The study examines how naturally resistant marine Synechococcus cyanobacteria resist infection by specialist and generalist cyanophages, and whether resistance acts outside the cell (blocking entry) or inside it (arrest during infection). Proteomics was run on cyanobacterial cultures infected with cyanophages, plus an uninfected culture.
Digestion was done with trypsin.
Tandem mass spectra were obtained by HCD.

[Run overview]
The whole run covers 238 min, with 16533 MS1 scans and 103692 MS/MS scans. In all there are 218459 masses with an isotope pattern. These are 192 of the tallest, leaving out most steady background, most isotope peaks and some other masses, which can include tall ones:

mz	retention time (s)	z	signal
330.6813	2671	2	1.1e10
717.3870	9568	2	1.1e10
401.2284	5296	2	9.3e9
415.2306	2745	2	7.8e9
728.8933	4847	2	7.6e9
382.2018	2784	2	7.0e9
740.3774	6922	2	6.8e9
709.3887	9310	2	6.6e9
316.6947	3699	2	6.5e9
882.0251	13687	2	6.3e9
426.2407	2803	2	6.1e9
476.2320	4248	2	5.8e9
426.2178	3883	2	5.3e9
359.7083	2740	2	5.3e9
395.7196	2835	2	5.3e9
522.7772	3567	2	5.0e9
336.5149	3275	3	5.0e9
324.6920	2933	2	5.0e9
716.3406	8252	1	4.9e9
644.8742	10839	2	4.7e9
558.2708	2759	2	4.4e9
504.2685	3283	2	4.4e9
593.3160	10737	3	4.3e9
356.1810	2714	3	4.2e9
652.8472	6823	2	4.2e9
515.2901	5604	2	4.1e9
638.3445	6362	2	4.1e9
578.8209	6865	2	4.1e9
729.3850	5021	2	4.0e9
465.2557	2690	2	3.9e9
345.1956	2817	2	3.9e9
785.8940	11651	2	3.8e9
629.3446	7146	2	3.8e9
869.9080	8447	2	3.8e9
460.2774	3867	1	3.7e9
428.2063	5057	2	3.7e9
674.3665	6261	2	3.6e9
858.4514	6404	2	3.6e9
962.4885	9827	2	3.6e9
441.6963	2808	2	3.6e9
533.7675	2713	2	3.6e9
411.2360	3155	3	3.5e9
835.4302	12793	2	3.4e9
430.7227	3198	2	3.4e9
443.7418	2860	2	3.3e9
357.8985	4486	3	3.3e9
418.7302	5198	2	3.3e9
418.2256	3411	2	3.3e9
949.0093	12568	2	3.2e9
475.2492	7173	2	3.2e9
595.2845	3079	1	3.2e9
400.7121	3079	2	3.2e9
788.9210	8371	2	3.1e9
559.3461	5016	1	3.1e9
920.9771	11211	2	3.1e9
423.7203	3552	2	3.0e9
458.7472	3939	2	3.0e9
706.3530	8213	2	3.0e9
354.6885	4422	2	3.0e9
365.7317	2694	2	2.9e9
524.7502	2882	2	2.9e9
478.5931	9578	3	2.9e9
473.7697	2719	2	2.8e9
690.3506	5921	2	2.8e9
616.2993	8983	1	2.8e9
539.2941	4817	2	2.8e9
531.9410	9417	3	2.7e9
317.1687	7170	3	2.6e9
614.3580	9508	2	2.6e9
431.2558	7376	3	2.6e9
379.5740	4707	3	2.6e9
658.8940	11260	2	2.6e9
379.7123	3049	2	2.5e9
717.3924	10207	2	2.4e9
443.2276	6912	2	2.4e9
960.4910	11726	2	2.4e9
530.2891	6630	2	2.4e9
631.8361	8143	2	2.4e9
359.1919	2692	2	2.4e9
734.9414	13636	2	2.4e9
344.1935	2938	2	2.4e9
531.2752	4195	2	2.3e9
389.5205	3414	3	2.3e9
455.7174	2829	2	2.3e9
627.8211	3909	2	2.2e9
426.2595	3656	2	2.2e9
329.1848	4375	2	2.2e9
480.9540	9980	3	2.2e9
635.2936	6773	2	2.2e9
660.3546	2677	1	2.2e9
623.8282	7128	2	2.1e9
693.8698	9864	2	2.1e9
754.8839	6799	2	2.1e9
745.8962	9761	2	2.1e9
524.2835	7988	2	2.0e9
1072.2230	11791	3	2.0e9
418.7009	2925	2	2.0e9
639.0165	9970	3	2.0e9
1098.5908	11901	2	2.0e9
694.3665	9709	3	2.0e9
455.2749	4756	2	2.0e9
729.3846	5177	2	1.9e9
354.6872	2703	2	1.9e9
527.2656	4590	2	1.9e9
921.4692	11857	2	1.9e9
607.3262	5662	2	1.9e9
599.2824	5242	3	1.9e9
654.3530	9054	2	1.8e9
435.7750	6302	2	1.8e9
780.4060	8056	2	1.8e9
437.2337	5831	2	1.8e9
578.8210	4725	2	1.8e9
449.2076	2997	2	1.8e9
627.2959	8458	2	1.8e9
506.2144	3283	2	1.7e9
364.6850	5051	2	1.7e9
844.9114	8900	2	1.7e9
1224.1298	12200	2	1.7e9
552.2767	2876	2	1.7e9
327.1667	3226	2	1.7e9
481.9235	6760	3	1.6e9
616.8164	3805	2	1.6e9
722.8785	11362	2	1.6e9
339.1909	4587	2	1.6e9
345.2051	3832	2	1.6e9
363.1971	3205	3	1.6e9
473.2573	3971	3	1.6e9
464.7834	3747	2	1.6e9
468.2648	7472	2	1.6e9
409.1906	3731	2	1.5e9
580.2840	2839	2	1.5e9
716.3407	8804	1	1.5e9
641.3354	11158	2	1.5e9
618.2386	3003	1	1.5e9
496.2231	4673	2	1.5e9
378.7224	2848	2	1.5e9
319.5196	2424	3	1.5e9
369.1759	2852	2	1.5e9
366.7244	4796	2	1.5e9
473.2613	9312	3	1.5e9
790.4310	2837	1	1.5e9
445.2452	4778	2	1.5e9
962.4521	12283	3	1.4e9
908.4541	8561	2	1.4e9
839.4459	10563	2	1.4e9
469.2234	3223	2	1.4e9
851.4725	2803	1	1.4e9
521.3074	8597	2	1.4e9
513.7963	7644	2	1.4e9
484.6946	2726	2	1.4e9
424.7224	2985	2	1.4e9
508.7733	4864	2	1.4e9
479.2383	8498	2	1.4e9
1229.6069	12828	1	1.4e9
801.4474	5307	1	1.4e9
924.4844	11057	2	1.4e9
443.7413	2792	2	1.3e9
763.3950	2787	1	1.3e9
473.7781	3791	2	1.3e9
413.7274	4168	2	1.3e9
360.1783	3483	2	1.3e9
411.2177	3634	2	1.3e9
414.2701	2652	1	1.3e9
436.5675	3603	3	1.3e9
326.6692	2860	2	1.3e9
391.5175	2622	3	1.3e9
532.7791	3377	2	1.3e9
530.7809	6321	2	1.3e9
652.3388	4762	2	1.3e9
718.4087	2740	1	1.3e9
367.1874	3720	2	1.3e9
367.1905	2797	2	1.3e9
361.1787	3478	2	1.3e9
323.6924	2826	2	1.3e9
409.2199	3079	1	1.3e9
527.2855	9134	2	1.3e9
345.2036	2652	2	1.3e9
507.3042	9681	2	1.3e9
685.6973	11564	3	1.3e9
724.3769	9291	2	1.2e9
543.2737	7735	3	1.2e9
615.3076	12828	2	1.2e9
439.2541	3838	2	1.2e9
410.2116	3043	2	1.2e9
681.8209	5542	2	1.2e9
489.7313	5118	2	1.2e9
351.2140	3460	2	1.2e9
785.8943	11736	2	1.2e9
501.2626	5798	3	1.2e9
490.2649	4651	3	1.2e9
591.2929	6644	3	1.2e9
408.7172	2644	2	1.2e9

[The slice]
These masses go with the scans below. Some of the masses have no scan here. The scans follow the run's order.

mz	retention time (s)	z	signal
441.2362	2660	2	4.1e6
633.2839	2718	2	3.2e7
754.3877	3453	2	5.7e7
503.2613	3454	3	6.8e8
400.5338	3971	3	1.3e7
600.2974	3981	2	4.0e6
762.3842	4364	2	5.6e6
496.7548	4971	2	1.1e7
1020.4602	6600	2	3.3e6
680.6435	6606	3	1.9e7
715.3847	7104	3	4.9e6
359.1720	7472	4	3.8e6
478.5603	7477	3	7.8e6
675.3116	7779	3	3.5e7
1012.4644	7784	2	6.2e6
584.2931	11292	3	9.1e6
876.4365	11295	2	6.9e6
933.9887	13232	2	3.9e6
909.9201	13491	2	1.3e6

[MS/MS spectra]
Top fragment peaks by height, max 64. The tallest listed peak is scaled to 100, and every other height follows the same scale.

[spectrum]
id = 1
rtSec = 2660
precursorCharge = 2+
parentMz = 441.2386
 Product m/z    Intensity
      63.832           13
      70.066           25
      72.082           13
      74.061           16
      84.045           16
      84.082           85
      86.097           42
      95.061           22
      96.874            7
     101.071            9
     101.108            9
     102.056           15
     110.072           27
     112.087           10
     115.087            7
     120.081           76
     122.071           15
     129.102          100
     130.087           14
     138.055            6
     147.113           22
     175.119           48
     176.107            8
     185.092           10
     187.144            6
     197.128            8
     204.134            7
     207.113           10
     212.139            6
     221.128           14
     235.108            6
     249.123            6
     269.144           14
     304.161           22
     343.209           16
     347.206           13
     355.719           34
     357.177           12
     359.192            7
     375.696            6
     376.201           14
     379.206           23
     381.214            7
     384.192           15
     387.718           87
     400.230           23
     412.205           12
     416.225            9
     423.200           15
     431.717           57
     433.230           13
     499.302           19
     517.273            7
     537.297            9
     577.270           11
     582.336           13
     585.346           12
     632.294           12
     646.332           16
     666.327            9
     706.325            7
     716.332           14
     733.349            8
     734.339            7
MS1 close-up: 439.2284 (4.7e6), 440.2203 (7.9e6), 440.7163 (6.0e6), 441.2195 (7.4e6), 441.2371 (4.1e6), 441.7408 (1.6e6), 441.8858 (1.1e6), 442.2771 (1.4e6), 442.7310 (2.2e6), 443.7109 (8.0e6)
Fragment ions:
* 175.119 = y(1)
* 400.230 = y(3)
* 537.297 = y(4)
* 269.144 = y(4)(2+)
* 666.327 = y(5)
* 384.192 = y(6)(2+)
* 197.128 = b(2)-H2O
* 187.144 = a(2)
* 70.066 = immonium P
* 74.061 = immonium T
* 84.045 = immonium E-H2O
* 86.097 = immonium L/I
* 101.071 = immonium Q
* 102.056 = immonium E
* 110.072 = immonium H
* 112.087 = immonium R-NH3
Best match: LTEHPQR as its M+1 isotope
ID confidence: more likely than not

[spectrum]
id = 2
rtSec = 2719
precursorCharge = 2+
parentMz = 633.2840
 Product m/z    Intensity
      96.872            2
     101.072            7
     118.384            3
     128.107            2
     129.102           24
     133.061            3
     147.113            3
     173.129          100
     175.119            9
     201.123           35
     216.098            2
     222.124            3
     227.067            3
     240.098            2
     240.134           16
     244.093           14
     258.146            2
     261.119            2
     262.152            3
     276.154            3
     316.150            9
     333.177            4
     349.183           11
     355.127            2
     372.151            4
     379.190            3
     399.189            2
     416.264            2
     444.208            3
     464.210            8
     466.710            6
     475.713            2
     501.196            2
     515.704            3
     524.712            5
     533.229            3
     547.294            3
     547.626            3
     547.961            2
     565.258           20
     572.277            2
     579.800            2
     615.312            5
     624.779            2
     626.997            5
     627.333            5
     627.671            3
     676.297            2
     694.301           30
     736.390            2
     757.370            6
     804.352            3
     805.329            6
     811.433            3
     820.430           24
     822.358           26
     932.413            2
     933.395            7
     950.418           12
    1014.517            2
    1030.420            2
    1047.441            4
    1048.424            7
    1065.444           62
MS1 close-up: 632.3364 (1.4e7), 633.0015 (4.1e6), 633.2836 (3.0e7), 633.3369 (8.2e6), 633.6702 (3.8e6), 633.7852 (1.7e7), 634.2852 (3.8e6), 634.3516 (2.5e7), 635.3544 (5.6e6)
Fragment ions:
* 175.119 = y(1)
* 262.152 = y(2)
* 349.183 = y(3)
* 464.210 = y(4)
* 565.258 = y(5)
* 694.301 = y(6)
* 822.358 = y(7)
* 950.418 = y(8)
* 475.713 = y(8)(2+)
* 1065.444 = y(9)
* 533.229 = y(9)(2+)
* 201.123 = b(2)
* 316.150 = b(3)
* 444.208 = b(4)
* 676.297 = y(6)-H2O
* 804.352 = y(7)-H2O
* 805.329 = y(7)-NH3
* 932.413 = y(8)-H2O
* 933.395 = y(8)-NH3
* 466.710 = y(8)-H2O(2+)
* 1047.441 = y(9)-H2O
* 1048.424 = y(9)-NH3
* 524.712 = y(9)-NH3(2+)
* 173.129 = a(2)
* 216.098 = int(DQ-CO)
* 244.093 = int(DQ)
* 372.151 = int(DQQ)
* 501.196 = int(DQQE)
* 101.072 = immonium Q
Best match: TVDQQETDSSR
ID confidence: almost certain

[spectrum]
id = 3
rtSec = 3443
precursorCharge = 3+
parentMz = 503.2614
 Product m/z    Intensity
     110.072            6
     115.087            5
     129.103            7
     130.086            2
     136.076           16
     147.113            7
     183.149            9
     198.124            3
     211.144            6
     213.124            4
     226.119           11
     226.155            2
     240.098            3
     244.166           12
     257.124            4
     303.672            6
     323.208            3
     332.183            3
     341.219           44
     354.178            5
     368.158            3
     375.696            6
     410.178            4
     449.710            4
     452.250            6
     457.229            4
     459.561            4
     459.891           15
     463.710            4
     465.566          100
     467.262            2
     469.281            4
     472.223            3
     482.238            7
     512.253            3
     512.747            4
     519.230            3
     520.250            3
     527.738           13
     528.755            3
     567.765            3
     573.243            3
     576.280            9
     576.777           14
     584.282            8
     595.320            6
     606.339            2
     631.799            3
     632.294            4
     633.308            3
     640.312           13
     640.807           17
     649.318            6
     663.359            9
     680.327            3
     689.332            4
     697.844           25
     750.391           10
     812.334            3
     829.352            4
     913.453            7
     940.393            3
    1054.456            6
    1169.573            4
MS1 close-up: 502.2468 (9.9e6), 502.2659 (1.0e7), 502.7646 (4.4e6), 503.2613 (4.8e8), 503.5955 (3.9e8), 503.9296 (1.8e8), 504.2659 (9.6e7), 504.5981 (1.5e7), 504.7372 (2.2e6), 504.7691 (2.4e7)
Fragment ions:
* 147.113 = y(1)
* 244.166 = y(2)
* 341.219 = y(3)
* 469.281 = y(4)
* 606.339 = y(5)
* 303.672 = y(5)(2+)
* 663.359 = y(6)
* 332.183 = y(6)(2+)
* 750.391 = y(7)
* 375.696 = y(7)(2+)
* 913.453 = y(8)
* 457.229 = y(8)(2+)
* 1169.573 = y(10)
* 649.318 = y(11)(2+)
* 697.844 = y(12)(2+)
* 465.566 = y(12)(3+)
* 211.144 = b(2)
* 467.262 = b(4)
* 595.320 = b(5)
* 520.250 = b(9)(2+)
* 584.282 = b(10)(2+)
* 129.103 = y(1)-H2O
* 130.086 = y(1)-NH3
* 226.155 = y(2)-H2O
* 323.208 = y(3)-H2O
* 452.250 = y(4)-NH3
* 512.253 = y(9)-H2O(2+)
* 512.747 = y(9)-NH3(2+)
* 576.280 = y(10)-H2O(2+)
* 576.777 = y(10)-NH3(2+)
* 640.312 = y(11)-H2O(2+)
* 640.807 = y(11)-NH3(2+)
* 689.332 = y(12)-NH3(2+)
* 183.149 = a(2)
* 198.124 = int(PQ-CO)
* 226.119 = int(PQ)
* 257.124 = int(QQ)
* 354.178 = int(PQQ)
* 410.178 = int(SGHQ)
* 482.238 = int(PQQQ)
* 110.072 = immonium H
* 136.076 = immonium Y
Best match: LPQQQYSGHQPPK
ID confidence: almost certain

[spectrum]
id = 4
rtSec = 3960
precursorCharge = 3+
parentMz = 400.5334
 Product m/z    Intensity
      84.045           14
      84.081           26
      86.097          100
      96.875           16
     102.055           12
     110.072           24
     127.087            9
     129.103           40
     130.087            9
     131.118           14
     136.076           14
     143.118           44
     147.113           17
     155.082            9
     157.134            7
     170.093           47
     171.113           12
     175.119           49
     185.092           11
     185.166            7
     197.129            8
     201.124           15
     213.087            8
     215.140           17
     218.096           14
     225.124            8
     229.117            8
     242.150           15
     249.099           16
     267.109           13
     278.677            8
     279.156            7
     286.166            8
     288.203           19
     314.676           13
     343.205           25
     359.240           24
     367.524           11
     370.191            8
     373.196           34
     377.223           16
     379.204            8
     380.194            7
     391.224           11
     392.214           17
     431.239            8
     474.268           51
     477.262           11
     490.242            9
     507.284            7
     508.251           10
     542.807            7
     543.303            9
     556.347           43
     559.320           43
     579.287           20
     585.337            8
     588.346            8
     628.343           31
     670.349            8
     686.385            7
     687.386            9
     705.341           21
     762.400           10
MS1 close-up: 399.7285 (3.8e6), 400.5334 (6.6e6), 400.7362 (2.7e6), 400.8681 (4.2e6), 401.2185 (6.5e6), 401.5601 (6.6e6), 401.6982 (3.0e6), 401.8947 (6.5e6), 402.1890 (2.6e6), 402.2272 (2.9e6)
Fragment ions:
* 175.119 = y(1)
* 288.203 = y(2)
* 359.240 = y(3)
* 474.268 = y(4)
* 267.109 = b(2)
* 380.194 = b(3)
* 508.251 = b(4)
* 579.287 = b(5)
* 628.343 = y(6)-CH4SO
* 249.099 = b(2)-H2O
* 490.242 = b(4)-H2O
* 102.055 = a(1)
* 84.045 = immonium E-H2O
* 86.097 = immonium L/I
* 110.072 = immonium H
Best match: EHLQAM(+15.99)DALR
ID confidence: almost certain

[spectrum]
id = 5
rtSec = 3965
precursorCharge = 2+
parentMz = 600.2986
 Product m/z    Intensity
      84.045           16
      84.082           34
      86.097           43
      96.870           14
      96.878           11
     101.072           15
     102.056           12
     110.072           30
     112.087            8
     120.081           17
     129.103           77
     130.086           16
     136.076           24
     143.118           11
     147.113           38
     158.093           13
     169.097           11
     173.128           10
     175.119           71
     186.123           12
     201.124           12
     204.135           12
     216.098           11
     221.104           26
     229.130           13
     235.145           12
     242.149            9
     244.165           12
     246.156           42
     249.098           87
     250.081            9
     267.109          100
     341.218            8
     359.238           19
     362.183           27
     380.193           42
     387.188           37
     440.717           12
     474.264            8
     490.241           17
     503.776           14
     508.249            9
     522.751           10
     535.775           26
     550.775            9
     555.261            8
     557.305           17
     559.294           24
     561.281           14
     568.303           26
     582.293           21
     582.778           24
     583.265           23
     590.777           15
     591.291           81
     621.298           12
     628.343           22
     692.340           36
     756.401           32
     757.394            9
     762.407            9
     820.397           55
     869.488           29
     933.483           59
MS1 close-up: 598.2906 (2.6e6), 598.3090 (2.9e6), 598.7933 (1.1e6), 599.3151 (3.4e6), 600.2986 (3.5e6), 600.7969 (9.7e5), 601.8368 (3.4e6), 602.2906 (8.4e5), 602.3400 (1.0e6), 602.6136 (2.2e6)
Same neutral mass as scan 4, in a different charge state and at about the same time. Shared peaks include that scan's b(2), b(3), b(4), y(1), y(3) and y(4).
Fragment ions:
* 175.119 = y(1)
* 359.238 = y(3)
* 474.264 = y(4)
* 621.298 = y(5)
* 692.340 = y(6)
* 820.397 = y(7)
* 933.483 = y(8)
* 535.775 = y(9)(2+)
* 267.109 = b(2)
* 380.193 = b(3)
* 508.249 = b(4)
* 158.093 = y(1)-NH3
* 557.305 = y(5)-CH4SO
* 628.343 = y(6)-CH4SO
* 756.401 = y(7)-CH4SO
* 869.488 = y(8)-CH4SO
* 503.776 = y(9)-CH4SO(2+)
* 249.098 = b(2)-H2O
* 362.183 = b(3)-H2O
* 490.241 = b(4)-H2O
* 561.281 = b(5)-H2O
* 102.056 = a(1)
* 591.291 = prec-H2O(2+)
* 242.149 = int(LQ)
* 84.045 = immonium E-H2O
* 86.097 = immonium L/I
* 101.072 = immonium Q
* 110.072 = immonium H
* 112.087 = immonium R-NH3
Best match: EHLQAM(+15.99)DALR
ID confidence: almost certain

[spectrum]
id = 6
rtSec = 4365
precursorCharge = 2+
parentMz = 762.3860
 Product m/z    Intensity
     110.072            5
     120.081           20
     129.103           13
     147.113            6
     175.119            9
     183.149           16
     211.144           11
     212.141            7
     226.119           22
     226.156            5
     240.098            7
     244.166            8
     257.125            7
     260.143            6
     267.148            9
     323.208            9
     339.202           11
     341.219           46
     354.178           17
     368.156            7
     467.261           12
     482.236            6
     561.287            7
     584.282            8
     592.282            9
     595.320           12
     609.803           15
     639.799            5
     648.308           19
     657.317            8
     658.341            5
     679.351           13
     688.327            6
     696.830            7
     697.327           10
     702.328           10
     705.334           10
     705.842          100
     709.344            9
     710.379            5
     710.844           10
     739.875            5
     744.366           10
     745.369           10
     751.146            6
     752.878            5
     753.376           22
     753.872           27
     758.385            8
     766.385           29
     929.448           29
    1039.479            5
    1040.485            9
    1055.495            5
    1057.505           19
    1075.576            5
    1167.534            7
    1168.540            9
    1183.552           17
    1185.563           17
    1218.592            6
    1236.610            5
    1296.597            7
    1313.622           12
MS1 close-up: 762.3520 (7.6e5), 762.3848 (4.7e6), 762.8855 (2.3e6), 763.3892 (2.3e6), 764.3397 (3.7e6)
Against scan 3, the neutral mass is about 16.00 Da heavier. Shared peaks include scan 3's b(2), b(4), b(5), y(1), y(2) and y(3). Moved by the same mass, divided by the ion's charge: scan 3's b(10)(2+) to 592.282, y(6) to 679.351, y(7) to 766.385, y(8) to 929.448, y(10) to 1185.563.
Fragment ions:
* 147.113 = y(1)
* 244.166 = y(2)
* 341.219 = y(3)
* 679.351 = y(6)
* 766.385 = y(7)
* 929.448 = y(8)
* 1057.505 = y(9)
* 1185.563 = y(10)
* 1313.622 = y(11)
* 657.317 = y(11)(2+)
* 705.842 = y(12)(2+)
* 211.144 = b(2)
* 339.202 = b(3)
* 467.261 = b(4)
* 595.320 = b(5)
* 758.385 = b(6)
* 1055.495 = b(9)
* 1183.552 = b(10)
* 592.282 = b(10)(2+)
* 129.103 = y(1)-H2O
* 226.156 = y(2)-H2O
* 323.208 = y(3)-H2O
* 1040.485 = y(9)-NH3
* 1168.540 = y(10)-NH3
* 584.282 = y(10)-H2O(2+)
* 1296.597 = y(11)-NH3
* 648.308 = y(11)-H2O(2+)
* 696.830 = y(12)-H2O(2+)
* 697.327 = y(12)-NH3(2+)
* 183.149 = a(2)
* 753.376 = prec-H2O(2+)
* 753.872 = prec-NH3(2+)
* 226.119 = int(PQ)
* 257.125 = int(QQ)
* 354.178 = int(PQQ)
* 482.236 = int(PQQQ)
* 110.072 = immonium H
Best match: LPQQQYSGH(+15.99)QPPK
ID confidence: more likely than not

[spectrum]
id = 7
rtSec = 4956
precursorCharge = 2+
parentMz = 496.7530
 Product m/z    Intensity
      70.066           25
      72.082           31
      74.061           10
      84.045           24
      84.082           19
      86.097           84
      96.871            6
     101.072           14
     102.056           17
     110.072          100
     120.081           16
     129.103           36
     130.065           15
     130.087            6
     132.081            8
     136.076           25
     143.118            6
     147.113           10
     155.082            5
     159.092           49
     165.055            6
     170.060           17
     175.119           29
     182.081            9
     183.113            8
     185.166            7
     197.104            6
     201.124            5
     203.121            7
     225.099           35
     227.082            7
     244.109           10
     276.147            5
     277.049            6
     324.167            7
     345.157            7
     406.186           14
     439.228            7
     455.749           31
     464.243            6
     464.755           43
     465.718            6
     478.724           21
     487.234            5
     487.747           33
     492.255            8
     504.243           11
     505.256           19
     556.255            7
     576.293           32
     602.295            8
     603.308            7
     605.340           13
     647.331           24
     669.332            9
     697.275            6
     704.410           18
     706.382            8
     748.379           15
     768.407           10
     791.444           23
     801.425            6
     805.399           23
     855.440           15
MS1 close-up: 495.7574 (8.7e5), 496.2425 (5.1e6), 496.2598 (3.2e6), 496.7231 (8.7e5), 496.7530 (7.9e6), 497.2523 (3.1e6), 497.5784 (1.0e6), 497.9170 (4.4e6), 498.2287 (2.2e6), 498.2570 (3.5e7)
Fragment ions:
* 175.119 = y(1)
* 556.255 = y(4)
* 768.407 = y(6)
* 855.440 = y(7)
* 225.099 = b(2)
* 324.167 = b(3)
* 492.255 = y(4)-CH4SO
* 605.340 = y(5)-CH4SO
* 704.410 = y(6)-CH4SO
* 791.444 = y(7)-CH4SO
* 197.104 = a(2)
* 464.755 = prec-CH4SO(2+)
* 487.747 = prec-H2O(2+)
* 72.082 = immonium V
* 86.097 = immonium L/I
* 110.072 = immonium H
* 120.081 = immonium F
Best match: HSVISFM(+15.99)R
ID confidence: almost certain

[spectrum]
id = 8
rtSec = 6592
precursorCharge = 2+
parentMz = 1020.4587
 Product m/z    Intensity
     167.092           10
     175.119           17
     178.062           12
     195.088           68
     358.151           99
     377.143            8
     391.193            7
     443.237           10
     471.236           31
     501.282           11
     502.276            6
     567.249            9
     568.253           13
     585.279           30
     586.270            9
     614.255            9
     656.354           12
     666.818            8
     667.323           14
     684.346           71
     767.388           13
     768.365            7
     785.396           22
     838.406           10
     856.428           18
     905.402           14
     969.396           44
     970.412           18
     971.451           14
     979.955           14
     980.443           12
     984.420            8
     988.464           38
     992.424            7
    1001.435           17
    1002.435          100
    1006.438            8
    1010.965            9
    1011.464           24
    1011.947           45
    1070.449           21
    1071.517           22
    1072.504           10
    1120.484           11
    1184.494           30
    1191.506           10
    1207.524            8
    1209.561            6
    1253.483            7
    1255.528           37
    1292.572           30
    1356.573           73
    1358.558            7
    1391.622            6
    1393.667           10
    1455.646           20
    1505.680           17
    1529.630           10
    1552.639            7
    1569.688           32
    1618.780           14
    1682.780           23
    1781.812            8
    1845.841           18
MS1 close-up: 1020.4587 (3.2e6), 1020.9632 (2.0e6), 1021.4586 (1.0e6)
Fragment ions:
* 175.119 = y(1)
* 614.255 = y(4)
* 969.396 = y(7)
* 1070.449 = y(8)
* 1184.494 = y(9)
* 1255.528 = y(10)
* 1356.573 = y(11)
* 1455.646 = y(12)
* 1569.688 = y(13)
* 1682.780 = y(14)
* 1845.841 = y(15)
* 195.088 = b(2)
* 358.151 = b(3)
* 471.236 = b(4)
* 585.279 = b(5)
* 684.346 = b(6)
* 785.396 = b(7)
* 856.428 = b(8)
* 1071.517 = b(10)
* 905.402 = y(7)-CH4SO
* 1120.484 = y(9)-CH4SO
* 1292.572 = y(11)-CH4SO
* 1505.680 = y(13)-CH4SO
* 1618.780 = y(14)-CH4SO
* 568.253 = b(5)-NH3
* 667.323 = b(6)-NH3
* 767.388 = b(7)-H2O
* 768.365 = b(7)-NH3
* 167.092 = a(2)
* 656.354 = a(6)
* 988.464 = prec-CH4SO(2+)
* 1011.464 = prec-H2O(2+)
* 1011.947 = prec-NH3(2+)
Best match: GHYLNVTANTPEEM(+15.99)YER
ID confidence: almost certain

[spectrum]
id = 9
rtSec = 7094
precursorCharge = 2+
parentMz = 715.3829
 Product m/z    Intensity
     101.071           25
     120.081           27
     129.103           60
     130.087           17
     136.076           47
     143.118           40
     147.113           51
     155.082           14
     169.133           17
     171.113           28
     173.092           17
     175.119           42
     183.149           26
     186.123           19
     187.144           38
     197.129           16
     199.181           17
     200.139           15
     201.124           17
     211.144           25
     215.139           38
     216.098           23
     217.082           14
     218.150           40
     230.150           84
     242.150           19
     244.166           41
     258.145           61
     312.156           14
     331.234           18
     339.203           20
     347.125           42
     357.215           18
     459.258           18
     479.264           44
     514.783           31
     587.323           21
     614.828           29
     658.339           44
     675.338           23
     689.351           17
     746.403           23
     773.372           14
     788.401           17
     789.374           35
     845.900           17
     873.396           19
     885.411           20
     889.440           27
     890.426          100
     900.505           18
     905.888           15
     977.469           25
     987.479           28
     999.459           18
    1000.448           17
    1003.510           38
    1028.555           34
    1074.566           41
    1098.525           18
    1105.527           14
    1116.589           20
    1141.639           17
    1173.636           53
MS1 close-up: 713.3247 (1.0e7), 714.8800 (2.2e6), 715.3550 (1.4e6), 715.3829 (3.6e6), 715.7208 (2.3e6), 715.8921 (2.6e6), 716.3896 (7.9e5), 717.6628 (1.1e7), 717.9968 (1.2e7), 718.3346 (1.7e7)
Fragment ions:
* 147.113 = y(1)
* 218.150 = y(2)
* 331.234 = y(3)
* 977.469 = y(10)
* 1105.527 = y(11)
* 658.339 = y(13)(2+)
* 211.144 = b(2)
* 999.459 = b(10)
* 1098.525 = b(11)
* 129.103 = y(1)-H2O
* 130.087 = y(1)-NH3
* 200.139 = y(2)-H2O
* 201.124 = y(2)-NH3
* 183.149 = a(2)
* 339.203 = int(PLQ)
* 101.071 = immonium Q
Best match: LPLQSGC(+57.02)GADVIAK as its M+1 isotope
ID confidence: almost certain

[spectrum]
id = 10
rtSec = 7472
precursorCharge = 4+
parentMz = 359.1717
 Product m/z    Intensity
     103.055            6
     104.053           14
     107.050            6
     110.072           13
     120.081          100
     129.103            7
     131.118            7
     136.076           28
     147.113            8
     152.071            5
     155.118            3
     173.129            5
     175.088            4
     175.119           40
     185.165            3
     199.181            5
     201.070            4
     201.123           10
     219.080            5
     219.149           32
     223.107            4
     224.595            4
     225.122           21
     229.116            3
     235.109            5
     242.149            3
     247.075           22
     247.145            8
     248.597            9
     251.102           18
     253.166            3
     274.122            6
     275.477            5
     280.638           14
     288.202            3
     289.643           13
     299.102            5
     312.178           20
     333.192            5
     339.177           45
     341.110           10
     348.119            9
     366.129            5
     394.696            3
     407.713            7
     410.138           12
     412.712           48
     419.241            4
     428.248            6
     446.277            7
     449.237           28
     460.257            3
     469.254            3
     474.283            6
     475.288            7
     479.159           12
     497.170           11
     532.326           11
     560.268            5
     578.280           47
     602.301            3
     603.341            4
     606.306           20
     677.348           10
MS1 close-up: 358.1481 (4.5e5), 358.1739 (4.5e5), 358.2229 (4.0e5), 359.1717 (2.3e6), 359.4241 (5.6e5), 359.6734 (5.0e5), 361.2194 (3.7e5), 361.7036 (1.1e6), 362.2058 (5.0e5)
Fragment ions:
* 175.119 = y(1)
* 312.178 = y(2)
* 449.237 = y(3)
* 225.122 = y(3)(2+)
* 578.280 = y(4)
* 289.643 = y(4)(2+)
* 677.348 = y(5)
* 339.177 = y(5)(2+)
* 412.712 = y(6)(2+)
* 275.477 = y(6)(3+)
* 469.254 = y(7)(2+)
* 247.075 = b(2)
* 410.138 = b(3)
* 497.170 = b(4)
* 560.268 = y(4)-H2O
* 280.638 = y(4)-H2O(2+)
* 479.159 = b(4)-H2O
* 219.080 = a(2)
* 173.129 = int(SL-CO)
* 201.123 = int(SL)
* 219.149 = int(FV-CO)
* 223.107 = int(YS-CO)
* 229.116 = int(VE)
* 247.145 = int(FV)
* 251.102 = int(YS)
* 348.119 = int(DYS-H2O)
* 366.129 = int(DYS)
* 104.053 = immonium M
* 110.072 = immonium H
* 120.081 = immonium F
* 136.076 = immonium Y
Best match: MDYSLFVEHHR
ID confidence: almost certain

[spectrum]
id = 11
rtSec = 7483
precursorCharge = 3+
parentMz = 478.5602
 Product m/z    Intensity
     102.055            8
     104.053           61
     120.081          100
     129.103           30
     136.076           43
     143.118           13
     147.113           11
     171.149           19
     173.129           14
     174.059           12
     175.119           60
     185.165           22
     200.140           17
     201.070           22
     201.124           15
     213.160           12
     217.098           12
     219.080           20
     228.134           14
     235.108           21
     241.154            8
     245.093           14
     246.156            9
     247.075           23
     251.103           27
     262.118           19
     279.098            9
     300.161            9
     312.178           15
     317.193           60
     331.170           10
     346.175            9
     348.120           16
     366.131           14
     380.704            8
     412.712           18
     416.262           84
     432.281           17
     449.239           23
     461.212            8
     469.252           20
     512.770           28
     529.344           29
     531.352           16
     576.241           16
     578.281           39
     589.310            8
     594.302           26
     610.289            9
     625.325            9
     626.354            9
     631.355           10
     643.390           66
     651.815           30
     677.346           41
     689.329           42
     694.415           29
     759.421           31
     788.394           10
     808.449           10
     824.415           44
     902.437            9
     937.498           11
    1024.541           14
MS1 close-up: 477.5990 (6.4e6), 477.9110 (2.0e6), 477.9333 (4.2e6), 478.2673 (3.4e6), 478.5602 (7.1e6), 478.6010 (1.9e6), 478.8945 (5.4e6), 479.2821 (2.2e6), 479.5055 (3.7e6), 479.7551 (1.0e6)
Same neutral mass as scan 10, in a different charge state and at about the same time. Shared peaks include scan 10's b(2), y(1), y(2), y(3), y(4), y(5), y(6)(2+) and y(7)(2+).
Fragment ions:
* 175.119 = y(1)
* 312.178 = y(2)
* 449.239 = y(3)
* 578.281 = y(4)
* 677.346 = y(5)
* 824.415 = y(6)
* 412.712 = y(6)(2+)
* 937.498 = y(7)
* 469.252 = y(7)(2+)
* 1024.541 = y(8)
* 512.770 = y(8)(2+)
* 594.302 = y(9)(2+)
* 651.815 = y(10)(2+)
* 247.075 = b(2)
* 219.080 = a(2)
* 173.129 = int(SL-CO)
* 201.124 = int(SL)
* 251.103 = int(YS)
* 279.098 = int(DY)
* 348.120 = int(DYS-H2O)
* 366.131 = int(DYS)
* 102.055 = immonium E
* 104.053 = immonium M
* 120.081 = immonium F
* 136.076 = immonium Y
Best match: MDYSLFVEHHR
ID confidence: almost certain
Apparently also in the isolation window: M(+15.99)NKADLVNLVAAR [z=3] - y(2) 246.156, y(3) 317.193, y(4) 416.262, y(5) 529.344, b(5) 576.241, y(6) 643.390, b(6) 689.329, b(7) 788.394, b(8) 902.437

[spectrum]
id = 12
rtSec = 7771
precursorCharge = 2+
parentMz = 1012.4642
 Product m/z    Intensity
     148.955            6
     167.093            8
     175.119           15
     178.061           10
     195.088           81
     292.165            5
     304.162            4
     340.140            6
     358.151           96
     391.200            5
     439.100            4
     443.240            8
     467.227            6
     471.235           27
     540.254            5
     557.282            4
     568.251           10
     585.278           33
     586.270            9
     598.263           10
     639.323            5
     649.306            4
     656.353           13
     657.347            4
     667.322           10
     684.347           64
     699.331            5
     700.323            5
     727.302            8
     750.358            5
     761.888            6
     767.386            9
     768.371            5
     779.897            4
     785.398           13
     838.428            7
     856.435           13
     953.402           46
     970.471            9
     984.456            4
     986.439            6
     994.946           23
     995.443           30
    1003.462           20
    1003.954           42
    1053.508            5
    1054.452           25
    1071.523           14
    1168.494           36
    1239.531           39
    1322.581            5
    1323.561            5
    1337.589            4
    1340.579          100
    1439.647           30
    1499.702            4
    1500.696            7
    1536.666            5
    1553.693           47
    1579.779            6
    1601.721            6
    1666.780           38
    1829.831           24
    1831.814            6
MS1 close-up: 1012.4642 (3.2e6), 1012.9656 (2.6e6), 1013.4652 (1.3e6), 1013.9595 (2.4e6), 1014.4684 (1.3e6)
Compared with scan 8, the neutral mass is about 15.99 Da lighter. The peaks in common include scan 8's b(3), b(4), b(5), b(6), b(7), b(8), b(10) and y(1). Shifted by that mass: scan 8's y(4) to 598.263, y(7) to 953.402, y(8) to 1054.452, y(9) to 1168.494, y(10) to 1239.531.
Fragment ions:
* 175.119 = y(1)
* 304.162 = y(2)
* 467.227 = y(3)
* 598.263 = y(4)
* 727.302 = y(5)
* 953.402 = y(7)
* 1054.452 = y(8)
* 1168.494 = y(9)
* 1239.531 = y(10)
* 1340.579 = y(11)
* 1439.647 = y(12)
* 1553.693 = y(13)
* 1666.780 = y(14)
* 1829.831 = y(15)
* 195.088 = b(2)
* 358.151 = b(3)
* 471.235 = b(4)
* 585.278 = b(5)
* 684.347 = b(6)
* 785.398 = b(7)
* 856.435 = b(8)
* 970.471 = b(9)
* 1071.523 = b(10)
* 649.306 = b(12)(2+)
* 1322.581 = y(11)-H2O
* 1323.561 = y(11)-NH3
* 1536.666 = y(13)-NH3
* 340.140 = b(3)-H2O
* 568.251 = b(5)-NH3
* 667.322 = b(6)-NH3
* 767.386 = b(7)-H2O
* 768.371 = b(7)-NH3
* 838.428 = b(8)-H2O
* 1053.508 = b(10)-H2O
* 167.093 = a(2)
* 443.240 = a(4)
* 557.282 = a(5)
* 656.353 = a(6)
* 1003.462 = prec-H2O(2+)
* 1003.954 = prec-NH3(2+)
* 391.200 = int(YLN)
Best match: GHYLNVTANTPEEMYER
ID confidence: almost certain

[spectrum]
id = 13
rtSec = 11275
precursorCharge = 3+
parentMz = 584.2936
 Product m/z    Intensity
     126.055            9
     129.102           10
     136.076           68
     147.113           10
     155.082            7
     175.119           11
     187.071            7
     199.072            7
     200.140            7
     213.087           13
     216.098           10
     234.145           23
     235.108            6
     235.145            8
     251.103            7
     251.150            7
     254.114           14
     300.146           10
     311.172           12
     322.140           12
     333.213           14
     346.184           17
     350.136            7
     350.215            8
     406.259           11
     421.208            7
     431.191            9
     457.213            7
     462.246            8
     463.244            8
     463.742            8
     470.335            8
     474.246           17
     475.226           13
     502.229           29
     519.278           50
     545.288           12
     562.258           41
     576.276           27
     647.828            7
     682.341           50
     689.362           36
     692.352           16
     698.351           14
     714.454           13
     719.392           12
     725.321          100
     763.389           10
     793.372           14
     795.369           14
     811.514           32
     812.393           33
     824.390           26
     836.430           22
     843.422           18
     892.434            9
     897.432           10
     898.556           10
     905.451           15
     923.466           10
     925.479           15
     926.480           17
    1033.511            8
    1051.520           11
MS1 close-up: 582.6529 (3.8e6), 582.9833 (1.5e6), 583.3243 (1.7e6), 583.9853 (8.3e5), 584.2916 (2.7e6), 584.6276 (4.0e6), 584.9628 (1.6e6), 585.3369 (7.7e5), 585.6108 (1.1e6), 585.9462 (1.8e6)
Fragment ions:
* 147.113 = y(1)
* 234.145 = y(2)
* 333.213 = y(3)
* 519.278 = y(5)
* 682.341 = y(6)
* 897.432 = y(8)
* 647.828 = y(11)(2+)
* 129.102 = y(1)-H2O
* 793.372 = y(7)-NH3
* 576.276 = b(5)-H2O
* 689.362 = b(6)-H2O
* 836.430 = b(7)-H2O
* 923.466 = b(8)-H2O
* 1051.520 = b(9)-H2O
* 350.136 = int(YGE)
* 136.076 = immonium Y
Best match: EDLVHLFSQYGEVSK
ID confidence: almost certain

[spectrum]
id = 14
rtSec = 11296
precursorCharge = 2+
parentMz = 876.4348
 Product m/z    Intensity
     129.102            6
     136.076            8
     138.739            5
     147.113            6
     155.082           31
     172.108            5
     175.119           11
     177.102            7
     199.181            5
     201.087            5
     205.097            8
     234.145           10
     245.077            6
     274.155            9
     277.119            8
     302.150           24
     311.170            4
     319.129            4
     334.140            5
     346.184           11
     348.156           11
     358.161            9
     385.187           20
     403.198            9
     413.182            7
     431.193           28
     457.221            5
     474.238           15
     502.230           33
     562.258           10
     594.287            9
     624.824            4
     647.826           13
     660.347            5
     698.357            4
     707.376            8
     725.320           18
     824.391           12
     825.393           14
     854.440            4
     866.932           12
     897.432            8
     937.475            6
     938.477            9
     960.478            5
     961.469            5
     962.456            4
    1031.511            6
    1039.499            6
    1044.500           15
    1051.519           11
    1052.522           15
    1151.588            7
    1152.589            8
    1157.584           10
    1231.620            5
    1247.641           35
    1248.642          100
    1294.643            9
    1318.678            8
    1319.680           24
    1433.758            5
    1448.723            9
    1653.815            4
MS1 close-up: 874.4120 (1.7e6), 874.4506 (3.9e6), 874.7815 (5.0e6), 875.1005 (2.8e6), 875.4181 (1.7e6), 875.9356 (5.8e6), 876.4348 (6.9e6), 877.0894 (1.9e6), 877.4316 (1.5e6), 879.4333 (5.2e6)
Fragment ions:
* 147.113 = y(1)
* 234.145 = y(2)
* 897.432 = y(8)
* 1044.500 = y(9)
* 1157.584 = y(10)
* 1294.643 = y(11)
* 647.826 = y(11)(2+)
* 245.077 = b(2)
* 358.161 = b(3)
* 594.287 = b(5)
* 707.376 = b(6)
* 854.440 = b(7)
* 129.102 = y(1)-H2O
* 1051.519 = b(9)-H2O
* 866.932 = prec-H2O(2+)
* 136.076 = immonium Y
* 1052.522 = b(9)-H2O M+1
Best match: EDLVHLFSQYGEVSK as its M+1 isotope
ID confidence: almost certain

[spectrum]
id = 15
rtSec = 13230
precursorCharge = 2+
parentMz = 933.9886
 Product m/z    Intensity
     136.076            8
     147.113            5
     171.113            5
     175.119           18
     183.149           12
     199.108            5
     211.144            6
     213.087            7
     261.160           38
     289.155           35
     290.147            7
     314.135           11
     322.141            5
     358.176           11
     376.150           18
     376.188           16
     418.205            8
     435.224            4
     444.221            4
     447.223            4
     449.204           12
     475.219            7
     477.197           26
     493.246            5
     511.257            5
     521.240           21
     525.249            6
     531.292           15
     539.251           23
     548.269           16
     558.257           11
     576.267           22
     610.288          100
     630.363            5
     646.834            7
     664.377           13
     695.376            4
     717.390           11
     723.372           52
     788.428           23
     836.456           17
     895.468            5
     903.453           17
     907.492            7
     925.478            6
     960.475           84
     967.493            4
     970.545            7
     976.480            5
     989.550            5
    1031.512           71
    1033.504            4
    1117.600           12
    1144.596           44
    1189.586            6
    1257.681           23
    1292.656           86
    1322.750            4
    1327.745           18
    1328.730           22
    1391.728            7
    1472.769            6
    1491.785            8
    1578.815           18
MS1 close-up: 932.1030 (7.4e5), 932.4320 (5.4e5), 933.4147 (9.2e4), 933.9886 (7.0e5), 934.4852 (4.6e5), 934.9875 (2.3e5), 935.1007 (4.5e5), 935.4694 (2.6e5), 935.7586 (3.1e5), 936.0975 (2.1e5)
Fragment ions:
* 175.119 = y(1)
* 290.147 = y(2)
* 418.205 = y(3)
* 531.292 = y(4)
* 630.363 = y(5)
* 717.390 = y(6)
* 788.428 = y(7)
* 903.453 = y(8)
* 960.475 = y(9)
* 1031.512 = y(10)
* 1144.596 = y(11)
* 1257.681 = y(12)
* 1328.730 = y(13)
* 1491.785 = y(14)
* 1578.815 = y(15)
* 289.155 = b(2)
* 376.188 = b(3)
* 539.251 = b(4)
* 610.288 = b(5)
* 723.372 = b(6)
* 836.456 = b(7)
* 907.492 = b(8)
* 358.176 = b(3)-H2O
* 521.240 = b(4)-H2O
* 261.160 = a(2)
* 511.257 = a(4)
* 695.376 = a(6)
* 925.478 = prec-NH3(2+)
* 322.141 = int(SYA)
* 435.224 = int(SYAL)
* 136.076 = immonium Y
Best match: (+26.02)-YVSYALLAGDASVLQDR
ID confidence: highly likely

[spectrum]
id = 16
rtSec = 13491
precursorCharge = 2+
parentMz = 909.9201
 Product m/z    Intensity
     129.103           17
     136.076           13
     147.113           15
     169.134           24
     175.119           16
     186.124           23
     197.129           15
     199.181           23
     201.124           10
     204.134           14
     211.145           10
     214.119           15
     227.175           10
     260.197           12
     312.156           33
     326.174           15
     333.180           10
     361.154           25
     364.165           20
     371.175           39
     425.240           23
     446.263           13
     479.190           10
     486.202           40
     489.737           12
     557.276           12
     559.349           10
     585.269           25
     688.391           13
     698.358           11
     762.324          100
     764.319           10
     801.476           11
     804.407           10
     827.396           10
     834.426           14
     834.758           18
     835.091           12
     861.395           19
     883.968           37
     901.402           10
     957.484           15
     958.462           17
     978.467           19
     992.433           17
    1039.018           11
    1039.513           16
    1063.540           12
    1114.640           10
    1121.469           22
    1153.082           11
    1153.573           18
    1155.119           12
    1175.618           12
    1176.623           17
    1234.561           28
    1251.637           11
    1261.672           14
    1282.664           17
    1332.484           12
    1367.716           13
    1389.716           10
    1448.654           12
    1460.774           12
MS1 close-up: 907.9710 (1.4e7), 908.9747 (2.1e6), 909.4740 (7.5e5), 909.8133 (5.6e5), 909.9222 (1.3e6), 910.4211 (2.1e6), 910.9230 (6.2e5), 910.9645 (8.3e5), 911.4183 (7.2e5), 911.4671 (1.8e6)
Fragment ions:
* 147.113 = y(1)
* 364.165 = y(3)
* 479.190 = y(4)
* 762.324 = y(6)
* 861.395 = y(7)
* 992.433 = y(8)
* 1121.469 = y(9)
* 1234.561 = y(10)
* 1448.654 = y(12)
* 371.175 = b(3)
* 486.202 = b(4)
* 585.269 = b(5)
* 698.358 = b(6)
* 827.396 = b(7)
* 129.103 = y(1)-H2O
* 557.276 = a(5)
* 901.402 = prec-NH3(2+)
* 326.174 = int(PLD)
* 425.240 = int(PLDV)
Best match: C(+57.02)PLDVLEMVPWDGC(+57.02)K
ID confidence: almost certain

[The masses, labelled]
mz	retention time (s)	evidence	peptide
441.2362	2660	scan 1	LTEHPQR as its M+1 isotope (uncertain)
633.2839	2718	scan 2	TVDQQETDSSR
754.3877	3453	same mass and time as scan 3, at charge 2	LPQQQYSGHQPPK
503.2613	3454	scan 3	LPQQQYSGHQPPK
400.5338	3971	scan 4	EHLQAM(+15.99)DALR
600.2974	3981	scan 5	EHLQAM(+15.99)DALR
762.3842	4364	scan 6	LPQQQYSGH(+15.99)QPPK (uncertain)
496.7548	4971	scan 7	HSVISFM(+15.99)R
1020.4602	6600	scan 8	GHYLNVTANTPEEM(+15.99)YER
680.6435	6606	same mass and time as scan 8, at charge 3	GHYLNVTANTPEEM(+15.99)YER
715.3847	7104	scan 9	LPLQSGC(+57.02)GADVIAK as its M+1 isotope
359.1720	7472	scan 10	MDYSLFVEHHR
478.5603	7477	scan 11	MDYSLFVEHHR
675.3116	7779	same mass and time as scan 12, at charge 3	GHYLNVTANTPEEMYER
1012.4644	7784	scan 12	GHYLNVTANTPEEMYER
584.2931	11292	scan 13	EDLVHLFSQYGEVSK
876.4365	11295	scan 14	EDLVHLFSQYGEVSK as its M+1 isotope
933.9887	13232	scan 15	(+26.02)-YVSYALLAGDASVLQDR
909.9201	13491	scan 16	C(+57.02)PLDVLEMVPWDGC(+57.02)K